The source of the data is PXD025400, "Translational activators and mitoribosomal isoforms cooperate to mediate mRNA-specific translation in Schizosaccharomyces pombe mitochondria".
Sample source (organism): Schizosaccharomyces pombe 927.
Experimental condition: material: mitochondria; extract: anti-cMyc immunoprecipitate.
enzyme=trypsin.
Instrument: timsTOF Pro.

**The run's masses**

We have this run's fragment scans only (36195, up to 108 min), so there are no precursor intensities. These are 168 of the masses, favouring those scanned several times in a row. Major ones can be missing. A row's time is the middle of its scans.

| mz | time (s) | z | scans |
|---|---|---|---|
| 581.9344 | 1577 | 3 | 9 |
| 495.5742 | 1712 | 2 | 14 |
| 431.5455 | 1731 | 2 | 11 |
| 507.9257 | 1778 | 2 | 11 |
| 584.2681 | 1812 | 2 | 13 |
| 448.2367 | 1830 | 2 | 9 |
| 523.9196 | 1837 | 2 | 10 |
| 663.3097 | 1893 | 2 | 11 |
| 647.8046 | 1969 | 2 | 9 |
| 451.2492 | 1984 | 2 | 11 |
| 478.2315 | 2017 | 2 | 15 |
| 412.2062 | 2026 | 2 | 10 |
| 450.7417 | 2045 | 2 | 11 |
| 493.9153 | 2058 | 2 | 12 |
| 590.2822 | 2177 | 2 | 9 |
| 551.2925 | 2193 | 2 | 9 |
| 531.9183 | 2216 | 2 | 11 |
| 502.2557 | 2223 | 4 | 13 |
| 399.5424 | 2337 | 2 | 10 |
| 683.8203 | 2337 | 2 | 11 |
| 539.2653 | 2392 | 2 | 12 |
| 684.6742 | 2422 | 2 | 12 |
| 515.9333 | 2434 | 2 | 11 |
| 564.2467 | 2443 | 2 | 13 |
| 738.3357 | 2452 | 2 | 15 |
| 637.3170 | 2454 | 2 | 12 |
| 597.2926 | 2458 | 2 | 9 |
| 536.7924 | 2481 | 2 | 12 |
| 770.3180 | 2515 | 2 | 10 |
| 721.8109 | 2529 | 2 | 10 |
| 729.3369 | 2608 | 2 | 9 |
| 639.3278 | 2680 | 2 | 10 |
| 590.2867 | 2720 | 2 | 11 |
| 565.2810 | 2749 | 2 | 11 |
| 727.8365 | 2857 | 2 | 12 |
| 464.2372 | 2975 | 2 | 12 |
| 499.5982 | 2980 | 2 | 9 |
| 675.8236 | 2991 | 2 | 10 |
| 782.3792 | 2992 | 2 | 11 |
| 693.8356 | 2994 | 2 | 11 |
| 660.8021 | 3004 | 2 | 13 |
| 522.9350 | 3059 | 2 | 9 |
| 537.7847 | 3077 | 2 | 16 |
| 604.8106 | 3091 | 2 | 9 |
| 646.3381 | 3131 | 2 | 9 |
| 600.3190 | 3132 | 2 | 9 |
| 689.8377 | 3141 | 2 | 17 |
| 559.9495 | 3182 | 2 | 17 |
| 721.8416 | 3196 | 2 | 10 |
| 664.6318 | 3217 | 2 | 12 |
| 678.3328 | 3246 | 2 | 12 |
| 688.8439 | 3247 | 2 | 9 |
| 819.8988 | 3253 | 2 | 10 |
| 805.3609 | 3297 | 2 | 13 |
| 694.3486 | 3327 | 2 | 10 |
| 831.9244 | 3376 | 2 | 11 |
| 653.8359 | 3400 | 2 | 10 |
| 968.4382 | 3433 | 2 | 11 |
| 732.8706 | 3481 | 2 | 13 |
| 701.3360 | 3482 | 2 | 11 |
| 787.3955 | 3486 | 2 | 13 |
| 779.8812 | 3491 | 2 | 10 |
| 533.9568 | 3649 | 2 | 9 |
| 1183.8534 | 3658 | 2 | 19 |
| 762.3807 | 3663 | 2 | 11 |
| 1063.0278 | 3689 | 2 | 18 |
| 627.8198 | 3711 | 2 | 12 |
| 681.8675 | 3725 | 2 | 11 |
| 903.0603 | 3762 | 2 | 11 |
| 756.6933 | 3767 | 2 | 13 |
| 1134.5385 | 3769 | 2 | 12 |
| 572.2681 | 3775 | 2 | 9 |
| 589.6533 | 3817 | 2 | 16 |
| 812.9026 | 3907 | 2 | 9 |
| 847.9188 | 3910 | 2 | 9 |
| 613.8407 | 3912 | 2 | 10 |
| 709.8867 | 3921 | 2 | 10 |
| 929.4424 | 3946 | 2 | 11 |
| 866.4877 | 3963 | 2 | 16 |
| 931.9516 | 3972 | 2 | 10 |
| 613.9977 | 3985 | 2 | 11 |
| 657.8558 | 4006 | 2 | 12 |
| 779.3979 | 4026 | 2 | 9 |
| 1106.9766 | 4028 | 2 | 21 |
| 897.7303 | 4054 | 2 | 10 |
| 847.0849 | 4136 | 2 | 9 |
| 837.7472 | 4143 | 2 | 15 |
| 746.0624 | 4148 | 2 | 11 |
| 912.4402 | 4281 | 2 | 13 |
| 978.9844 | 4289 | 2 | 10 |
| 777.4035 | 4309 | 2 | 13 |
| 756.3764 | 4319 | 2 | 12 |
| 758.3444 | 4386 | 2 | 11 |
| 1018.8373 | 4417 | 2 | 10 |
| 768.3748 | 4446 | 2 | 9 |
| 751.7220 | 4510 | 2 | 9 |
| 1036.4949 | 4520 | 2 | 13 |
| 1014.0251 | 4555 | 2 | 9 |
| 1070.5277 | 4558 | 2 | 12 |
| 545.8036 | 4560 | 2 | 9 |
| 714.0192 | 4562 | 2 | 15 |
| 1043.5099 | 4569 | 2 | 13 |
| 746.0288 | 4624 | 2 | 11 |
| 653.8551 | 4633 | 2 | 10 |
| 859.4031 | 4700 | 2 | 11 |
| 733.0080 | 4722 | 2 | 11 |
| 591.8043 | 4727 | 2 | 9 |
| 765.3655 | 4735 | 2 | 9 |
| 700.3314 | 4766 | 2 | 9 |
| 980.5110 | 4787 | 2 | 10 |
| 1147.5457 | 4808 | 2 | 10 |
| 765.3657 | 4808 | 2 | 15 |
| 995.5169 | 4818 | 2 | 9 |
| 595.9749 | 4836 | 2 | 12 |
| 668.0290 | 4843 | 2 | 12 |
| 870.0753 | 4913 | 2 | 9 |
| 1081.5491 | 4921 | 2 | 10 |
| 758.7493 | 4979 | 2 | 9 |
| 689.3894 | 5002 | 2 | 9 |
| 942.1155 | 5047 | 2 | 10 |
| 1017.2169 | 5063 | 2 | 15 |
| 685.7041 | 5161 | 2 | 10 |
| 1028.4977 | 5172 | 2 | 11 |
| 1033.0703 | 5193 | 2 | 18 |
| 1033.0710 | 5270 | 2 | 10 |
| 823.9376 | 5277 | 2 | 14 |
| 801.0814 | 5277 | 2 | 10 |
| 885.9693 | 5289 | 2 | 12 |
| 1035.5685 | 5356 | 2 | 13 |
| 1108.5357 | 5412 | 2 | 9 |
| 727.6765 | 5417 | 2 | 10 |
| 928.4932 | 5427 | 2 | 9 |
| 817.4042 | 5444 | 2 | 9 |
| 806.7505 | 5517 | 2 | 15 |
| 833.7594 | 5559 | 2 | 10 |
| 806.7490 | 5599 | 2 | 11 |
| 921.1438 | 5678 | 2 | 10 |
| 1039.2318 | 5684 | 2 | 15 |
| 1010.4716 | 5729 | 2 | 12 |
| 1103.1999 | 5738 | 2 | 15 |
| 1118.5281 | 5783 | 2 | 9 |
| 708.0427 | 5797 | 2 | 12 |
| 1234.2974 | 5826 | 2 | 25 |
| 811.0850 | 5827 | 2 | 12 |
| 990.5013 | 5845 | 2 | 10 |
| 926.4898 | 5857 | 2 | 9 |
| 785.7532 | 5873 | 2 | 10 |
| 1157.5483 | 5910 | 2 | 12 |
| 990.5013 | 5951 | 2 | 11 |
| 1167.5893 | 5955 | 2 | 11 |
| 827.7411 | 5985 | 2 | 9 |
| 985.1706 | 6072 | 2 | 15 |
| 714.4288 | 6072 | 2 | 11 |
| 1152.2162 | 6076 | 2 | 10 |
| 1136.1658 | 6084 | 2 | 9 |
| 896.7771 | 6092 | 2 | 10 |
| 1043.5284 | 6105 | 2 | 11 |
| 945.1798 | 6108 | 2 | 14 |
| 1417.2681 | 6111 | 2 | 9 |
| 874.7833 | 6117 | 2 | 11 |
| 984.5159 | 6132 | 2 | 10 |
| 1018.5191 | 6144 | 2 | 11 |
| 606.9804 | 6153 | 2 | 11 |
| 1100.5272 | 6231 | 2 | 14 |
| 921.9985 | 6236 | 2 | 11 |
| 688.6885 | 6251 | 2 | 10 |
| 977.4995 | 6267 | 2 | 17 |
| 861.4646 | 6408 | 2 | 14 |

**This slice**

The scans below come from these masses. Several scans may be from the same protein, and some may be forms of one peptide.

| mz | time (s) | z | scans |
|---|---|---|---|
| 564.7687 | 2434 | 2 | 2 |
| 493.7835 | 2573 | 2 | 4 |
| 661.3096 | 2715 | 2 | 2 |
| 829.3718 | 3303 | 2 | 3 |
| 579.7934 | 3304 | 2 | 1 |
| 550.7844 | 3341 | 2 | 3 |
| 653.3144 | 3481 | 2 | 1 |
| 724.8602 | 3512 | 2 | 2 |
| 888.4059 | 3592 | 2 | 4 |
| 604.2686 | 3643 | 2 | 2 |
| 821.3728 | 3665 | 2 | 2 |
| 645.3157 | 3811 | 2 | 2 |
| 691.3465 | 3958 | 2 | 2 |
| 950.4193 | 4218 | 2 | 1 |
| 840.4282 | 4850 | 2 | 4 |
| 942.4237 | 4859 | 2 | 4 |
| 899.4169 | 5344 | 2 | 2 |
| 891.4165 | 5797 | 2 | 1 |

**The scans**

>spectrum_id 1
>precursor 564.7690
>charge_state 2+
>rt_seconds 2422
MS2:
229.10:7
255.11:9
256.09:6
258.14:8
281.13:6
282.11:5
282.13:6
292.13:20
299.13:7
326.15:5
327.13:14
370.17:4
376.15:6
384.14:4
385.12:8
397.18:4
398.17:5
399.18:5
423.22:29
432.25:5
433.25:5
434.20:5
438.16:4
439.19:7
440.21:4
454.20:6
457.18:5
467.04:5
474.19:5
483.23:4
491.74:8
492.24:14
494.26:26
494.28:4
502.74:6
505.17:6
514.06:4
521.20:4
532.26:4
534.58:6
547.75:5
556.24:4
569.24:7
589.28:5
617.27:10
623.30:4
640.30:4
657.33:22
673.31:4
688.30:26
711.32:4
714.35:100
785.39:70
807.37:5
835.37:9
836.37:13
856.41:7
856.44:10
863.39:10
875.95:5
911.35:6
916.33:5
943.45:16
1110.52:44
Peak identities: 423.22: y3, 494.26: y4, 657.33: y5, 714.35: y6, 785.39: y7, 856.41: y8, 943.45: y9, 258.14: y2-H2O, 640.30: y5-NH3, 491.74: y10-H2O²⁺, 255.11: b3-H2O, 256.09: b3-NH3, 326.15: b4-H2O, 327.13: b4-NH3, 397.18: b5-H2O, 398.17: b5-NH3, 454.20: b6-H2O, 617.27: b7-H2O, 688.30: b8-H2O, 835.37: b9-H2O, 836.37: b9-NH3, 292.13: int AGY, 439.19: int GYAF
Plausible peptides: {"QGSAAGYAFEK": 0.99}
Source protein: Probable vesicular-fusion protein sec17 homolog (sec17, Q9P4X4)

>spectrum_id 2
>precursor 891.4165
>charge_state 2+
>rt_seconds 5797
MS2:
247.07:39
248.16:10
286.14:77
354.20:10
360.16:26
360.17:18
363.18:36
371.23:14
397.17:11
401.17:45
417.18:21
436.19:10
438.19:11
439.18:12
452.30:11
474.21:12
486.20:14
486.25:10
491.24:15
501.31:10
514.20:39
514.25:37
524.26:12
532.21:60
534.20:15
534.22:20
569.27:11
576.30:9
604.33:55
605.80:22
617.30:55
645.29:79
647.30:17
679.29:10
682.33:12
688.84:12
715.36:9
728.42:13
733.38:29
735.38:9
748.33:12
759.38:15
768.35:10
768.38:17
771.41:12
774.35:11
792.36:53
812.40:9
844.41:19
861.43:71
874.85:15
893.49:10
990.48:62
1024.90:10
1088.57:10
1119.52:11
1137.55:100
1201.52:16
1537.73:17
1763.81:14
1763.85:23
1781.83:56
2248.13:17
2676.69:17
Peak identities: 248.16: y2, 363.18: y3, 491.24: y4, 604.33: y5, 733.38: y6, 861.43: y7, 990.48: y8, 1137.55: y9, 569.27: y9²⁺, 768.38: y13²⁺, 247.07: b2, 360.16: b3, 417.18: b4, 532.21: b5, 645.29: b6, 792.36: b7, 474.21: y4-NH3, 715.36: y6-H2O, 844.41: y7-NH3, 1119.52: y9-H2O, 617.30: y10-NH3²⁺, 759.38: y13-H2O²⁺, 514.20: b5-H2O, 774.35: b7-H2O, 1781.83: parent, 286.14: int DLG, 401.17: int DLGD, 534.22: int FEQE
Plausible peptides: {"MDLGDIFEQELQDTK": 0.99}
Source protein: Probable vesicular-fusion protein sec17 homolog (sec17, Q9P4X4)

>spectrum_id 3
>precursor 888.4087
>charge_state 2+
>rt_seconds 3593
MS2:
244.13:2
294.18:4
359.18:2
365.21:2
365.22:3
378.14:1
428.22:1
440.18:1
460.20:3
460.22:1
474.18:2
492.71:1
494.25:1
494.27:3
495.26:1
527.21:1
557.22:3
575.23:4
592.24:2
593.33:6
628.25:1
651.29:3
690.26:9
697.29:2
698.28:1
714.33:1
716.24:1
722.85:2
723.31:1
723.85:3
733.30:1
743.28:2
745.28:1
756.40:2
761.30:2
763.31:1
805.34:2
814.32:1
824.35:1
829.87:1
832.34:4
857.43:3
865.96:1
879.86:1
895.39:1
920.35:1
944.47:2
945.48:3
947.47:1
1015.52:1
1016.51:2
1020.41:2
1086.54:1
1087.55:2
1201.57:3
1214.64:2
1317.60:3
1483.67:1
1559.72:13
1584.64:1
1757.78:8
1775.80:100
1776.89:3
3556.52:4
Peak identities: 294.18: y2, 365.22: y3, 494.25: y4, 593.33: y5, 756.40: y6, 857.43: y7, 944.47: y8, 1015.52: y9, 1086.54: y10, 1201.57: y11, 722.85: y13²⁺, 1559.72: y14, 460.20: b4, 575.23: b5, 690.26: b6, 761.30: b7, 832.34: b8, 1020.41: b10, 592.24: b11²⁺, 714.33: y13-NH3²⁺, 557.22: b5-H2O, 743.28: b7-H2O, 814.32: b8-H2O, 697.29: b13-H2O²⁺, 733.30: b14-NH3²⁺, 1775.80: parent, 474.18: int DDKD
Plausible peptides: {"TDDKDDAASTYVEAFK": 0.99}
Source protein: Probable vesicular-fusion protein sec17 homolog (sec17, Q9P4X4)

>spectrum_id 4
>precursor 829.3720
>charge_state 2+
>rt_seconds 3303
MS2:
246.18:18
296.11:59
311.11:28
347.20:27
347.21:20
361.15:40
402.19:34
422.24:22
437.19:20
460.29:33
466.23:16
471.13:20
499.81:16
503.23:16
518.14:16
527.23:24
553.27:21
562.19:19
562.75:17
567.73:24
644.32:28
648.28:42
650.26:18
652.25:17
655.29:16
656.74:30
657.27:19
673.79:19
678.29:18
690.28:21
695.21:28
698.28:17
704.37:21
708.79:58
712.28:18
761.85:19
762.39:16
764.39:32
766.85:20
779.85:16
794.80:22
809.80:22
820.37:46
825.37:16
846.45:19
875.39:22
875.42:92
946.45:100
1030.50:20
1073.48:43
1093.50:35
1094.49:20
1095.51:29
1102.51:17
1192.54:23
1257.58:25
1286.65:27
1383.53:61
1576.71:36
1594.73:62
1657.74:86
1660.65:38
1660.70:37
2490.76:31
Peak identities: 347.21: y3, 460.29: y4, 704.37: y6, 875.42: y8, 946.45: y9, 1093.50: y10, 708.79: y12²⁺, 402.19: b4, 712.28: b6, 648.28: b6-CH4SO, 820.37: parent-H2O²⁺, 1657.74: parent, 437.19: int LC[Carbamidomethyl]Y
Plausible peptides: {"AGLC[Carbamidomethyl]YM[Oxidation]ANGDEIATR": 0.99}
Source protein: Probable vesicular-fusion protein sec17 homolog (sec17, Q9P4X4)

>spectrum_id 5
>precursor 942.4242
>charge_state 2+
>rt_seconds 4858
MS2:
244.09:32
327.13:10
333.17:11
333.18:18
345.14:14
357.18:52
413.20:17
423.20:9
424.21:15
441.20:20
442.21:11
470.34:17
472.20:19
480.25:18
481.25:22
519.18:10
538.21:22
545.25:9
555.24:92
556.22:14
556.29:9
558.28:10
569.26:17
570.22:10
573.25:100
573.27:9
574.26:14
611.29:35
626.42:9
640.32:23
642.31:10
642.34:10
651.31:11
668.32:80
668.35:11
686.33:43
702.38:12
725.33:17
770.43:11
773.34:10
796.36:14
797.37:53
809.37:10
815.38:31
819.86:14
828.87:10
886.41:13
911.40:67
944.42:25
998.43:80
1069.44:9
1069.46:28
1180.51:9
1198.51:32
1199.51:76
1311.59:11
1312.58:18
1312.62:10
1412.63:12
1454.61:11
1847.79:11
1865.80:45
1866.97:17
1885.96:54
Peak identities: 333.17: y3, 480.25: y4, 611.29: y5, 725.33: y6, 796.36: y7, 911.40: y8, 998.43: y9, 1069.46: y10, 1198.51: y11, 1311.59: y12, 1412.63: y13, 357.18: b3, 472.20: b4, 573.25: b5, 686.33: b6, 815.38: b7, 886.41: b8, 1180.51: y11-H2O, 819.86: y15-NH3²⁺, 555.24: b5-H2O, 556.22: b5-NH3, 668.32: b6-H2O, 797.37: b7-H2O, 244.09: int QD, 327.13: int QDT-H2O, 345.14: int QDT
Plausible peptides: {"DLQDTIEASDANMFADK": 0.99}
Source protein: Probable vesicular-fusion protein sec17 homolog (sec17, Q9P4X4)

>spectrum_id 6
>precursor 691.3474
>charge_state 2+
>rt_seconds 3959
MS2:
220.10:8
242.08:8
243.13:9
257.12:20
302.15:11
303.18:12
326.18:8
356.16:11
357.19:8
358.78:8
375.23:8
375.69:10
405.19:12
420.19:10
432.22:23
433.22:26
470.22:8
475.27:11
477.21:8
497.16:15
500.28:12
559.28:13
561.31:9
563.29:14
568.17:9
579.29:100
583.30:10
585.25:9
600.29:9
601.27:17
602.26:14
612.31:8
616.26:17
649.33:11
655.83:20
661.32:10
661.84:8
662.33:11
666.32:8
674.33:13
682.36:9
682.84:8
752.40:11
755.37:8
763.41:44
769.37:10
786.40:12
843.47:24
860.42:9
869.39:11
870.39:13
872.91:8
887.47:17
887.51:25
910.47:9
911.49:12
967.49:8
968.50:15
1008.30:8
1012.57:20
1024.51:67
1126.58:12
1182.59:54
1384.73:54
Peak identities: 432.22: y5, 579.29: y6, 763.41: y8, 910.47: y9, 967.49: y10, 1024.51: y11, 563.29: y12²⁺, 1182.59: y13, 655.83: y14²⁺, 257.12: b3, 357.19: y4-H2O, 583.30: y13-NH3²⁺, 601.27: b7-H2O, 602.26: b7-NH3, 682.84: parent-NH3²⁺
Plausible peptides: {"AQGTGGFALFGGGNK": 0.99}
Source protein: Probable vesicular-fusion protein sec17 homolog (sec17, Q9P4X4)

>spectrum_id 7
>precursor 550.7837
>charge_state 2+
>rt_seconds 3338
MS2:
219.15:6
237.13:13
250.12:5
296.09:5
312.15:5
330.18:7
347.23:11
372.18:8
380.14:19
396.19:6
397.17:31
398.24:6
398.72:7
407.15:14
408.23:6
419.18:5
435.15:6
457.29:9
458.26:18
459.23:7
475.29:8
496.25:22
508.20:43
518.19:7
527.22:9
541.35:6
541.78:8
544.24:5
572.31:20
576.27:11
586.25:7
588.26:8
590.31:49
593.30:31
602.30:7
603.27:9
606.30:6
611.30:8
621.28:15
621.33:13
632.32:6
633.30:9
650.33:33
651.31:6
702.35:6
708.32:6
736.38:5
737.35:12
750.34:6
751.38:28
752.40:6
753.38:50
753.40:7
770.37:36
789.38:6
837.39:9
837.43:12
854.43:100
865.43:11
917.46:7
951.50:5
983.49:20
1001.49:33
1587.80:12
Peak identities: 347.23: y3, 475.29: y4, 590.31: y5, 753.38: y6, 854.43: y7, 1001.49: y8, 458.26: y4-NH3, 572.31: y5-H2O, 837.39: y7-NH3, 983.49: y8-H2O, 330.18: b3-H2O, 219.15: a2, 541.78: parent-H2O²⁺, 380.14: int TYD, 407.15: int YDQ, 508.20: int TYDQ, 527.22: int FTYD
Plausible peptides: {"VFTYDQLSK": 0.99}
Source protein: Probable vesicular-fusion protein sec17 homolog (sec17, Q9P4X4)

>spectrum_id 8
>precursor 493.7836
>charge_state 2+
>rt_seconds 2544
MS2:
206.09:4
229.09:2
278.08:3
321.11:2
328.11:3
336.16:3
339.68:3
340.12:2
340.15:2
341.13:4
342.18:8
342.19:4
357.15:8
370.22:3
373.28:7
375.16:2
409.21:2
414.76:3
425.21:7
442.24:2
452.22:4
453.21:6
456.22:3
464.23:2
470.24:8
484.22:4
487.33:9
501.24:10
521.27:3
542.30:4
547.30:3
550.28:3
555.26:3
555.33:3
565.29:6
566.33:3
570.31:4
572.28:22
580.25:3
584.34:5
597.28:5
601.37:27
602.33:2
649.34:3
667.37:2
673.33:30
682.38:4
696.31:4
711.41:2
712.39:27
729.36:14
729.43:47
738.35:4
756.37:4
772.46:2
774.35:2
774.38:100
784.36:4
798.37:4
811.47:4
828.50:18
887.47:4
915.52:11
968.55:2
Peak identities: 373.28: y3, 487.33: y4, 601.37: y5, 729.43: y6, 828.50: y7, 414.76: y7²⁺, 915.52: y8, 584.34: y5-NH3, 712.39: y6-NH3, 811.47: y7-NH3, 342.18: int VQN, 470.24: int QNNL
Plausible peptides: {"ASVQNNLLK": 0.99}
Source protein: Probable vesicular-fusion protein sec17 homolog (sec17, Q9P4X4)

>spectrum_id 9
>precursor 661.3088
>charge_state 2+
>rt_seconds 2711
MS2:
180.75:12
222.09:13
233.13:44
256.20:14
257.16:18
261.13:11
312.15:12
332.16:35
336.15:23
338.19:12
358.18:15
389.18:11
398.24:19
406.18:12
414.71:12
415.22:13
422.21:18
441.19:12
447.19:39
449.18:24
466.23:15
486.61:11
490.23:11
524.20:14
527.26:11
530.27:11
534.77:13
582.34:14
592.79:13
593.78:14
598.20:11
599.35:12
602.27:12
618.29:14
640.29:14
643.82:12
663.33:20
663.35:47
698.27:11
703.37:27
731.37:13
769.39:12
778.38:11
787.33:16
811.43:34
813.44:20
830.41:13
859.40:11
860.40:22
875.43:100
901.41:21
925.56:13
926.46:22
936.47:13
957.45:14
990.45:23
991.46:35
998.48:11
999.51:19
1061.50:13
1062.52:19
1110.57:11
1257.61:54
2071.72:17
Peak identities: 422.21: y3, 663.35: y5, 778.38: y6, 875.43: y7, 990.45: y8, 1061.50: y9, 261.13: b2, 332.16: b3, 447.19: b4, 787.33: b7, 257.16: y2-H2O, 599.35: y5-CH4SO, 811.43: y7-CH4SO, 926.46: y8-CH4SO, 233.13: a2
Plausible peptides: {"M[Oxidation]IADPDQLM[Oxidation]QK": 0.99}
Source protein: Probable vesicular-fusion protein sec17 homolog (sec17, Q9P4X4)

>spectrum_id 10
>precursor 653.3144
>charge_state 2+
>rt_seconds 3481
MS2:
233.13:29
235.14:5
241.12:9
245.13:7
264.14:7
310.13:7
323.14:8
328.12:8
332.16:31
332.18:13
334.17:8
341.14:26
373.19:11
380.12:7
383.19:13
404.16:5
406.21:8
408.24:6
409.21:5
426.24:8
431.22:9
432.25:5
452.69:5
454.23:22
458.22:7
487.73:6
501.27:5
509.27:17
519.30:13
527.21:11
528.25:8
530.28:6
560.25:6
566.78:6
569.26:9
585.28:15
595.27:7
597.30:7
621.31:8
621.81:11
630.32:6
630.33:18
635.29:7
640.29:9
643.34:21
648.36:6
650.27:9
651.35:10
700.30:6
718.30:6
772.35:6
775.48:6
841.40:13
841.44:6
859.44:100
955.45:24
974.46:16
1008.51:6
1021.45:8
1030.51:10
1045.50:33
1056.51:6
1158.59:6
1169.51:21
Relative to scan 9, this peptide measures about 15.99 Da lighter. Recurring here: scan 9's b3. Shifted by that mass: scan 9's y7 to 859.44, y8 to 974.46, y9 to 1045.50.
Peak identities: 406.21: y3, 519.30: y4, 859.44: y7, 974.46: y8, 487.73: y8²⁺, 1045.50: y9, 1158.59: y10, 332.16: b3, 630.33: y5-NH3, 373.19: y6-NH3²⁺, 841.44: y7-H2O, 383.19: b4-CH4SO, 233.13: a2, 621.31: parent-CH4SO²⁺, 341.14: int PDQ, 454.23: int PDQL
Plausible peptides: {"M[Oxidation]IADPDQLMQK": 0.99}
Source protein: Probable vesicular-fusion protein sec17 homolog (sec17, Q9P4X4)

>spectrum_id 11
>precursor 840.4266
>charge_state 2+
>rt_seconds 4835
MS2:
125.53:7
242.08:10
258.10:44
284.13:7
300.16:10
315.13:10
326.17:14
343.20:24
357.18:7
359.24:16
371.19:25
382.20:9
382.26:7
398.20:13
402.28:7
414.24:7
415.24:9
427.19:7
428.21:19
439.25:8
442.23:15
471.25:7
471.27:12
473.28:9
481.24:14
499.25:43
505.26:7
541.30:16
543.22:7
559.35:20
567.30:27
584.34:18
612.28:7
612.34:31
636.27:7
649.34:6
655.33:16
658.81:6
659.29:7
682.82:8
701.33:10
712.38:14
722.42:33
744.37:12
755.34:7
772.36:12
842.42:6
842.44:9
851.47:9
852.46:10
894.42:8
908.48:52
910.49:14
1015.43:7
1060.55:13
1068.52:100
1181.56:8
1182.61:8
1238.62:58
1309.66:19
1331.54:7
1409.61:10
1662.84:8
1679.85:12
Peak identities: 359.24: y3, 559.35: y5, 722.42: y6, 851.47: y7, 908.48: y8, 1068.52: y9, 1238.62: y11, 1309.66: y12, 655.33: y12²⁺, 258.10: b3, 371.19: b4, 442.23: b5, 499.25: b6, 612.34: b7, 772.36: b8, 481.24: b6-H2O, 343.20: a4, 471.25: a6, 584.34: a7, 744.37: a8, 1679.85: parent, 300.16: int ADL, 357.18: int DLAG
Plausible peptides: {"AADLAGLC[Carbamidomethyl]GEYSLAIR": 0.99}
Source protein: Probable vesicular-fusion protein sec17 homolog (sec17, Q9P4X4)

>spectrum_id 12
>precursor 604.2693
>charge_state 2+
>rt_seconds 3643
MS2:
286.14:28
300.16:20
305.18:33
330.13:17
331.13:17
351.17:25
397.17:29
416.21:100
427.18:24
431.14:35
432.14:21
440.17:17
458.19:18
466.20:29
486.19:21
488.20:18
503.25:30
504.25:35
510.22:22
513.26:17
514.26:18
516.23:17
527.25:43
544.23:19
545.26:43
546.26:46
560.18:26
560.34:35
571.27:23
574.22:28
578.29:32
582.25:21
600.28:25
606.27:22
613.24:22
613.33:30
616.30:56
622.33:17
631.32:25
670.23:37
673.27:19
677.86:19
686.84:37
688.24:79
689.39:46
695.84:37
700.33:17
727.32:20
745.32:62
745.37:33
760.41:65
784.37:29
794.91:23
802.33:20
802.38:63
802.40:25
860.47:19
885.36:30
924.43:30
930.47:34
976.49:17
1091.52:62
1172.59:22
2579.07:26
Peak identities: 416.21: b4, 545.26: b5, 616.30: b6, 745.32: b7, 574.22: y5-H2O, 527.25: b5-H2O, 727.32: b7-H2O
Plausible peptides: {"SSIQEAEDDLT": 0.90}
Source protein: Probable vesicular-fusion protein sec17 homolog (sec17, Q9P4X4)

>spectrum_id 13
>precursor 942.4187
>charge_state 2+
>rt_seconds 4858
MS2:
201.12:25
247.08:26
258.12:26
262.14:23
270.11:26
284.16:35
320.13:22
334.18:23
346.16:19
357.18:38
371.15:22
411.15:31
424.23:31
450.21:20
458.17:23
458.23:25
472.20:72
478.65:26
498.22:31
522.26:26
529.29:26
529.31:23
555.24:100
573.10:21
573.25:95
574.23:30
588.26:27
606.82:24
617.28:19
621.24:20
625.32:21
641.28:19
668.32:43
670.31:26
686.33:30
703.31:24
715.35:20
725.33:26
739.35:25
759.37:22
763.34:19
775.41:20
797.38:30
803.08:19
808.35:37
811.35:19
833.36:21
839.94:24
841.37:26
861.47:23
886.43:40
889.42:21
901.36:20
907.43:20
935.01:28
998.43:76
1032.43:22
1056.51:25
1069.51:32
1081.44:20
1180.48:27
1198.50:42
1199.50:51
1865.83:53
Same precursor as scan 5 and at about the same time. Shared peaks include scan 5's b3, b4, b5, b6, b8, y6, y9 and y11.
Peak identities: 262.14: y2, 725.33: y6, 998.43: y9, 1198.50: y11, 357.18: b3, 472.20: b4, 573.25: b5, 686.33: b6, 886.43: b8, 1180.48: y11-H2O, 555.24: b5-H2O, 668.32: b6-H2O, 797.38: b7-H2O, 201.12: a2, 1199.50: y11 iso1
Plausible peptides: {"DLQDTIEASDANMFADK": 0.90}
Source protein: Probable vesicular-fusion protein sec17 homolog (sec17, Q9P4X4)

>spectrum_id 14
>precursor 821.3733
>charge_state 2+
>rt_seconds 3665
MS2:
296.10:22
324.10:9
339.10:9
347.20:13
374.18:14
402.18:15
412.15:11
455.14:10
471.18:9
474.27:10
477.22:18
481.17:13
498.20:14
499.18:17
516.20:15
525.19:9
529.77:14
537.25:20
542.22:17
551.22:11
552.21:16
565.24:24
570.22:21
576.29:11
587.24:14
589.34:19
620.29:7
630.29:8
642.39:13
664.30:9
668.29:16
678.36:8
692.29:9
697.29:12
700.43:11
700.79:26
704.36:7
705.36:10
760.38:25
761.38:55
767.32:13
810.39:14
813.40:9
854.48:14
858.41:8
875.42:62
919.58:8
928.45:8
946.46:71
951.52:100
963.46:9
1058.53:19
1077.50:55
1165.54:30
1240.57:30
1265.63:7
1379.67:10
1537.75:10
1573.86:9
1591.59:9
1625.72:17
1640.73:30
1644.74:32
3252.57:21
Against scan 4, this peptide measures about 16.00 Da lighter. Recurring here: scan 4's b4, y3, y6, y8 and y9. Shifted by that mass, divided by the ion's charge: scan 4's y10 to 1077.50, y12²⁺ to 700.79.
Peak identities: 347.20: y3, 589.34: y5, 704.36: y6, 761.38: y7, 875.42: y8, 946.46: y9, 1077.50: y10, 1240.57: y11, 700.79: y12²⁺, 402.18: b4, 565.24: b5, 767.32: b7, 858.41: y8-NH3, 928.45: y9-H2O, 692.29: y12-NH3²⁺, 374.18: a4, 537.25: a5, 455.14: int C[Carbamidomethyl]YM
Plausible peptides: {"AGLC[Carbamidomethyl]YMANGDEIATR": 0.99}
Source protein: Probable vesicular-fusion protein sec17 homolog (sec17, Q9P4X4)

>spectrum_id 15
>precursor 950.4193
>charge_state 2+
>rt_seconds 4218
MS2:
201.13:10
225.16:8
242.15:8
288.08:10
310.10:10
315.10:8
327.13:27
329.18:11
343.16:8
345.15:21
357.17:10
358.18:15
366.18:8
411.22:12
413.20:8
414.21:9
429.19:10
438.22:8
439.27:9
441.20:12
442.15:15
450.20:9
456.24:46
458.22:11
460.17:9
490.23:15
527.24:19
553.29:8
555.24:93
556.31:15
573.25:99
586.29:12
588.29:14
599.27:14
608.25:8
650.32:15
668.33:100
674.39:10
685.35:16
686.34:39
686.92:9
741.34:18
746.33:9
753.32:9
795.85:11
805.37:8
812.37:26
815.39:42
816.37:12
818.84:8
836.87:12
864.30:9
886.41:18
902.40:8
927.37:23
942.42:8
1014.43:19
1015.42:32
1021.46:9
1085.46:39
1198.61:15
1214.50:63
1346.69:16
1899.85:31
Relative to scan 5, this peptide measures about 15.99 Da heavier. Shared peaks include scan 5's b3, b5, b6, b7 and b8. Shifted by that mass: that scan's y8 to 927.37, y9 to 1014.43, y10 to 1085.46, y11 to 1214.50.
Peak identities: 812.37: y7, 927.37: y8, 1014.43: y9, 1085.46: y10, 1214.50: y11, 357.17: b3, 573.25: b5, 686.34: b6, 815.39: b7, 886.41: b8, 1021.46: y10-CH4SO, 555.24: b5-H2O, 668.33: b6-H2O, 329.18: a3, 1899.85: parent
Plausible peptides: {"DLQDTIEASDANM[Oxidation]FADK": 0.90}
Source protein: Probable vesicular-fusion protein sec17 homolog (sec17, Q9P4X4)

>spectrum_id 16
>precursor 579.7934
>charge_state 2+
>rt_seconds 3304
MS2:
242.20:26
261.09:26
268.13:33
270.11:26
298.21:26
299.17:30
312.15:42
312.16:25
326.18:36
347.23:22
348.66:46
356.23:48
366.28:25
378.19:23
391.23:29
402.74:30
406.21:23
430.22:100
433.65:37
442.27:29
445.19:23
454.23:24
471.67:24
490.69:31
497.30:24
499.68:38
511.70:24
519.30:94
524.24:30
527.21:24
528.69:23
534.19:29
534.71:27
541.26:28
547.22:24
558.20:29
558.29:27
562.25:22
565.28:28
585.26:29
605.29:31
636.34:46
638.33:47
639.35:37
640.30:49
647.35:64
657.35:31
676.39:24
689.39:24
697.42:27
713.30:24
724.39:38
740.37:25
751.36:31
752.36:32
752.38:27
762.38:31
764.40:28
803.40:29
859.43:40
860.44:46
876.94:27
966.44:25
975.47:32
Compared with scan 10, this peptide measures about 147.04 Da lighter. Recurring here: scan 10's y3, y4 and y7.
Peak identities: 406.21: y3, 519.30: y4, 647.35: y5, 762.38: y6, 859.43: y7, 430.22: y7²⁺, 640.30: b6
Plausible peptides: {"IADPDQLMQK": 0.99}
Source protein: Probable vesicular-fusion protein sec17 homolog (sec17, Q9P4X4)

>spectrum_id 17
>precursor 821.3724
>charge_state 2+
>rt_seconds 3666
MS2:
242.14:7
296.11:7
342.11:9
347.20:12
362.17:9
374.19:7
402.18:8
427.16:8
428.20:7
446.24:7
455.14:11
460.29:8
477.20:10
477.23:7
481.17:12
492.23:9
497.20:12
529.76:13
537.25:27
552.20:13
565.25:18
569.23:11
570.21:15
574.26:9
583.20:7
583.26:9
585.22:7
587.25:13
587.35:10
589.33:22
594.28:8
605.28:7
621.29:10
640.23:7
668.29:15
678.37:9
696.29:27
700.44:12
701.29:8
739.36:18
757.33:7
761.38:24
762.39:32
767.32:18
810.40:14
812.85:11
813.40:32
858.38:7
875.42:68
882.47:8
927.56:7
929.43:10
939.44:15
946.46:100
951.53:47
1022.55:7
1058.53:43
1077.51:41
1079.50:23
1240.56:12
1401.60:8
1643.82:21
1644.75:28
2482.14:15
The same precursor as scan 14 and at about the same time. The peaks in common include that scan's b7, y3, y5, y7, y8, y9, y10 and y11.
Peak identities: 347.20: y3, 460.29: y4, 589.33: y5, 761.38: y7, 875.42: y8, 946.46: y9, 1077.51: y10, 1240.56: y11, 757.33: y13²⁺, 402.18: b4, 565.25: b5, 696.29: b6, 767.32: b7, 858.38: y8-NH3, 929.43: y9-NH3, 374.19: a4, 537.25: a5, 668.29: a6, 812.85: parent-NH3²⁺, 455.14: int C[Carbamidomethyl]YM
Plausible peptides: {"AGLC[Carbamidomethyl]YMANGDEIATR": 0.99}
Source protein: Probable vesicular-fusion protein sec17 homolog (sec17, Q9P4X4)

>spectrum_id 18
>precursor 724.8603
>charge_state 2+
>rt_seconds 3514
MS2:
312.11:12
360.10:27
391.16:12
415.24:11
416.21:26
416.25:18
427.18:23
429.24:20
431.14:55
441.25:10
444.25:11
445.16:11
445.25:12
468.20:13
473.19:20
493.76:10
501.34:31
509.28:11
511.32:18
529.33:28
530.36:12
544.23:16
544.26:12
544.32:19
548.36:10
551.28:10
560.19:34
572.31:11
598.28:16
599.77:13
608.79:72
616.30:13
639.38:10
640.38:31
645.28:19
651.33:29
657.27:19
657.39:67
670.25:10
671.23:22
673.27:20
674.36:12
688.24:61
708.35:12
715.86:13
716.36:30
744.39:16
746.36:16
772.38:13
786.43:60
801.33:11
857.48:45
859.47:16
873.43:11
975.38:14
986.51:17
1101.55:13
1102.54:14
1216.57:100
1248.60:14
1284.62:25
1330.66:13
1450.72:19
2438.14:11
Relative to scan 12, this peptide measures about 241.18 Da heavier. Shifted by that mass: that scan's b4 to 657.39 (b6 here), b5 to 786.43 (b7 here), b6 to 857.48 (b8 here), b7 to 986.51 (b9 here).
Peak identities: 416.25: b4, 529.33: b5, 657.39: b6, 786.43: b7, 857.48: b8, 429.24: b8²⁺, 986.51: b9, 493.76: b9²⁺, 1101.55: b10, 551.28: b10²⁺, 1216.57: b11, 608.79: b11²⁺, 645.28: y6-H2O, 511.32: b5-H2O, 639.38: b6-H2O, 640.38: b6-NH3, 599.77: b11-H2O²⁺, 501.34: a5, 715.86: parent-H2O²⁺, 360.10: int EDD, 431.14: int AEDD, 445.16: int EAED
Plausible peptides: {"IKSSIQEAEDDLT": 0.99}
Source protein: Probable vesicular-fusion protein sec17 homolog (sec17, Q9P4X4)

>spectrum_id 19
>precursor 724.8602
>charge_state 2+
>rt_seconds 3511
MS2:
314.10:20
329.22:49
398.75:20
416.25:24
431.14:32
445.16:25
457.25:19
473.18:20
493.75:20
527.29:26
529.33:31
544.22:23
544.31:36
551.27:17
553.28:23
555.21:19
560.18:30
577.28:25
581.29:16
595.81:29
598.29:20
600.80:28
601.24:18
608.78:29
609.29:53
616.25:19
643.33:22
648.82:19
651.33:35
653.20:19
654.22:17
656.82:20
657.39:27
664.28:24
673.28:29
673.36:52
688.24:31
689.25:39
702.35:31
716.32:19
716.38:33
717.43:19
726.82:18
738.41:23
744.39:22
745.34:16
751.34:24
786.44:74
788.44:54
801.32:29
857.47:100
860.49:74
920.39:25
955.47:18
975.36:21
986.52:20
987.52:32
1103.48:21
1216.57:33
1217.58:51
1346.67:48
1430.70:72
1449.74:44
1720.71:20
Same precursor as scan 18 and at about the same time. The peaks in common include that scan's b5, b6, b7, b8, b9, b10²⁺, b11 and b11²⁺.
Peak identities: 920.39: y8, 329.22: b3, 416.25: b4, 529.33: b5, 657.39: b6, 786.44: b7, 857.47: b8, 986.52: b9, 551.27: b10²⁺, 1216.57: b11, 608.78: b11²⁺, 1103.48: y10-NH3, 656.82: b12-NH3²⁺, 431.14: int AEDD, 445.16: int EAED
Plausible peptides: {"IKSSIQEAEDDLT": 0.99}
Source protein: Probable vesicular-fusion protein sec17 homolog (sec17, Q9P4X4)

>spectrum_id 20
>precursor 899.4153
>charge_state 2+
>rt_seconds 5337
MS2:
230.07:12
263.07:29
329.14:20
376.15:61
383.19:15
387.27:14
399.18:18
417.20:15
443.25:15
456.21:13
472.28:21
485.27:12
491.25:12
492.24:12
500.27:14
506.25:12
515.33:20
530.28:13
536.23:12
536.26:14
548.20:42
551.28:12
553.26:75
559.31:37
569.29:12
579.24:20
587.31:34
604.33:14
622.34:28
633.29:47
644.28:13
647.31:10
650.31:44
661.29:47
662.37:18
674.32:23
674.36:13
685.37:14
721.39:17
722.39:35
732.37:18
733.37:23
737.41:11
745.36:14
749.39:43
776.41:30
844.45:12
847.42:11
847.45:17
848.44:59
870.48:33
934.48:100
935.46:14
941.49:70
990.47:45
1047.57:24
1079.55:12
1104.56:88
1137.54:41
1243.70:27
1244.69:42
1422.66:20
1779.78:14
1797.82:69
Compared with scan 2, the neutral mass is about 16.00 Da heavier. Recurring here: that scan's y4, y5, y6, y8 and y9. Shifted by that mass: that scan's b2 to 263.07, b3 to 376.15, b5 to 548.20, b6 to 661.29.
Peak identities: 491.25: y4, 604.33: y5, 733.37: y6, 990.47: y8, 1137.54: y9, 1422.66: y12, 263.07: b2, 376.15: b3, 548.20: b5, 661.29: b6, 587.31: y5-NH3, 674.32: y11-H2O²⁺, 633.29: a6, 1797.82: parent
Plausible peptides: {"M[Oxidation]DLGDIFEQELQDTK": 0.99}
Source protein: Probable vesicular-fusion protein sec17 homolog (sec17, Q9P4X4)

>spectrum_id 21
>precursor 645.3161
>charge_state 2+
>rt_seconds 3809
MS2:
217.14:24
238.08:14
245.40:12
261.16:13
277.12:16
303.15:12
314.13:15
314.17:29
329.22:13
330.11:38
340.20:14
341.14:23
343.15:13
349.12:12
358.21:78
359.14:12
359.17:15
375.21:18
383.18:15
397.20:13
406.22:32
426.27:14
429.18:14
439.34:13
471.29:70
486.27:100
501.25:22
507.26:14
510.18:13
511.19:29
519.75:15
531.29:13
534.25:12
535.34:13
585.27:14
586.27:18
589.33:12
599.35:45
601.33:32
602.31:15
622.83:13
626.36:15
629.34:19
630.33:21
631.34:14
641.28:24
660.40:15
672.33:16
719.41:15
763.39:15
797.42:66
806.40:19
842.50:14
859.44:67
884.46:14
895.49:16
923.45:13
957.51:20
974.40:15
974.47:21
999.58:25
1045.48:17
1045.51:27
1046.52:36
Compared with scan 10, the neutral mass is about 16.00 Da lighter. The peaks in common include that scan's y3, y7, y8 and y9.
Peak identities: 406.22: y3, 859.44: y7, 974.47: y8, 1045.51: y9, 630.33: y5-NH3, 217.14: a2
Plausible peptides: {"MIADPDQLMQK": 0.90}
Source protein: Probable vesicular-fusion protein sec17 homolog (sec17, Q9P4X4)

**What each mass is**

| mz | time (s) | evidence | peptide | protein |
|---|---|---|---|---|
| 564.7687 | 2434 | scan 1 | QGSAAGYAFEK | sec17 |
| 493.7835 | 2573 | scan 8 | ASVQNNLLK | sec17 |
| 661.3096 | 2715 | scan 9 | M[Oxidation]IADPDQLM[Oxidation]QK | sec17 |
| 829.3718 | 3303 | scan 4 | AGLC[Carbamidomethyl]YM[Oxidation]ANGDEIATR | sec17 |
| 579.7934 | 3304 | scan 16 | IADPDQLMQK | sec17 |
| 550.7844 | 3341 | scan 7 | VFTYDQLSK | sec17 |
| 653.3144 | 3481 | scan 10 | M[Oxidation]IADPDQLMQK | sec17 |
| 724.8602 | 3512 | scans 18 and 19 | IKSSIQEAEDDLT | sec17 |
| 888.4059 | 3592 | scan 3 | TDDKDDAASTYVEAFK | sec17 |
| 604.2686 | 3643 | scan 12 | SSIQEAEDDLT | sec17 |
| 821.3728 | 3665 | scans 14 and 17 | AGLC[Carbamidomethyl]YMANGDEIATR | sec17 |
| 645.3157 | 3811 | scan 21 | MIADPDQLMQK | sec17 |
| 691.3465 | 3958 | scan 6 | AQGTGGFALFGGGNK | sec17 |
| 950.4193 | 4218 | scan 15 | DLQDTIEASDANM[Oxidation]FADK | sec17 |
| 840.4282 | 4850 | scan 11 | AADLAGLC[Carbamidomethyl]GEYSLAIR | sec17 |
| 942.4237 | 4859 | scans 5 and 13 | DLQDTIEASDANMFADK | sec17 |
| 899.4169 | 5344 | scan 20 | M[Oxidation]DLGDIFEQELQDTK | sec17 |
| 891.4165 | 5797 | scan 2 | MDLGDIFEQELQDTK | sec17 |

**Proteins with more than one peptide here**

- Scans 1, 2, 3, 4, 5, 6, 7, 8, 9, 10, 11, 12, 13, 14, 15, 16, 17, 18, 19, 20 and 21: 13 peptides of Probable vesicular-fusion protein sec17 homolog (sec17, Q9P4X4). These scans cover residues 1-11, 16-30, 50-60, 68-83, 118-132, 161-176, 184-192, 202-216, 240-265 and 277-289 of its 289 residues.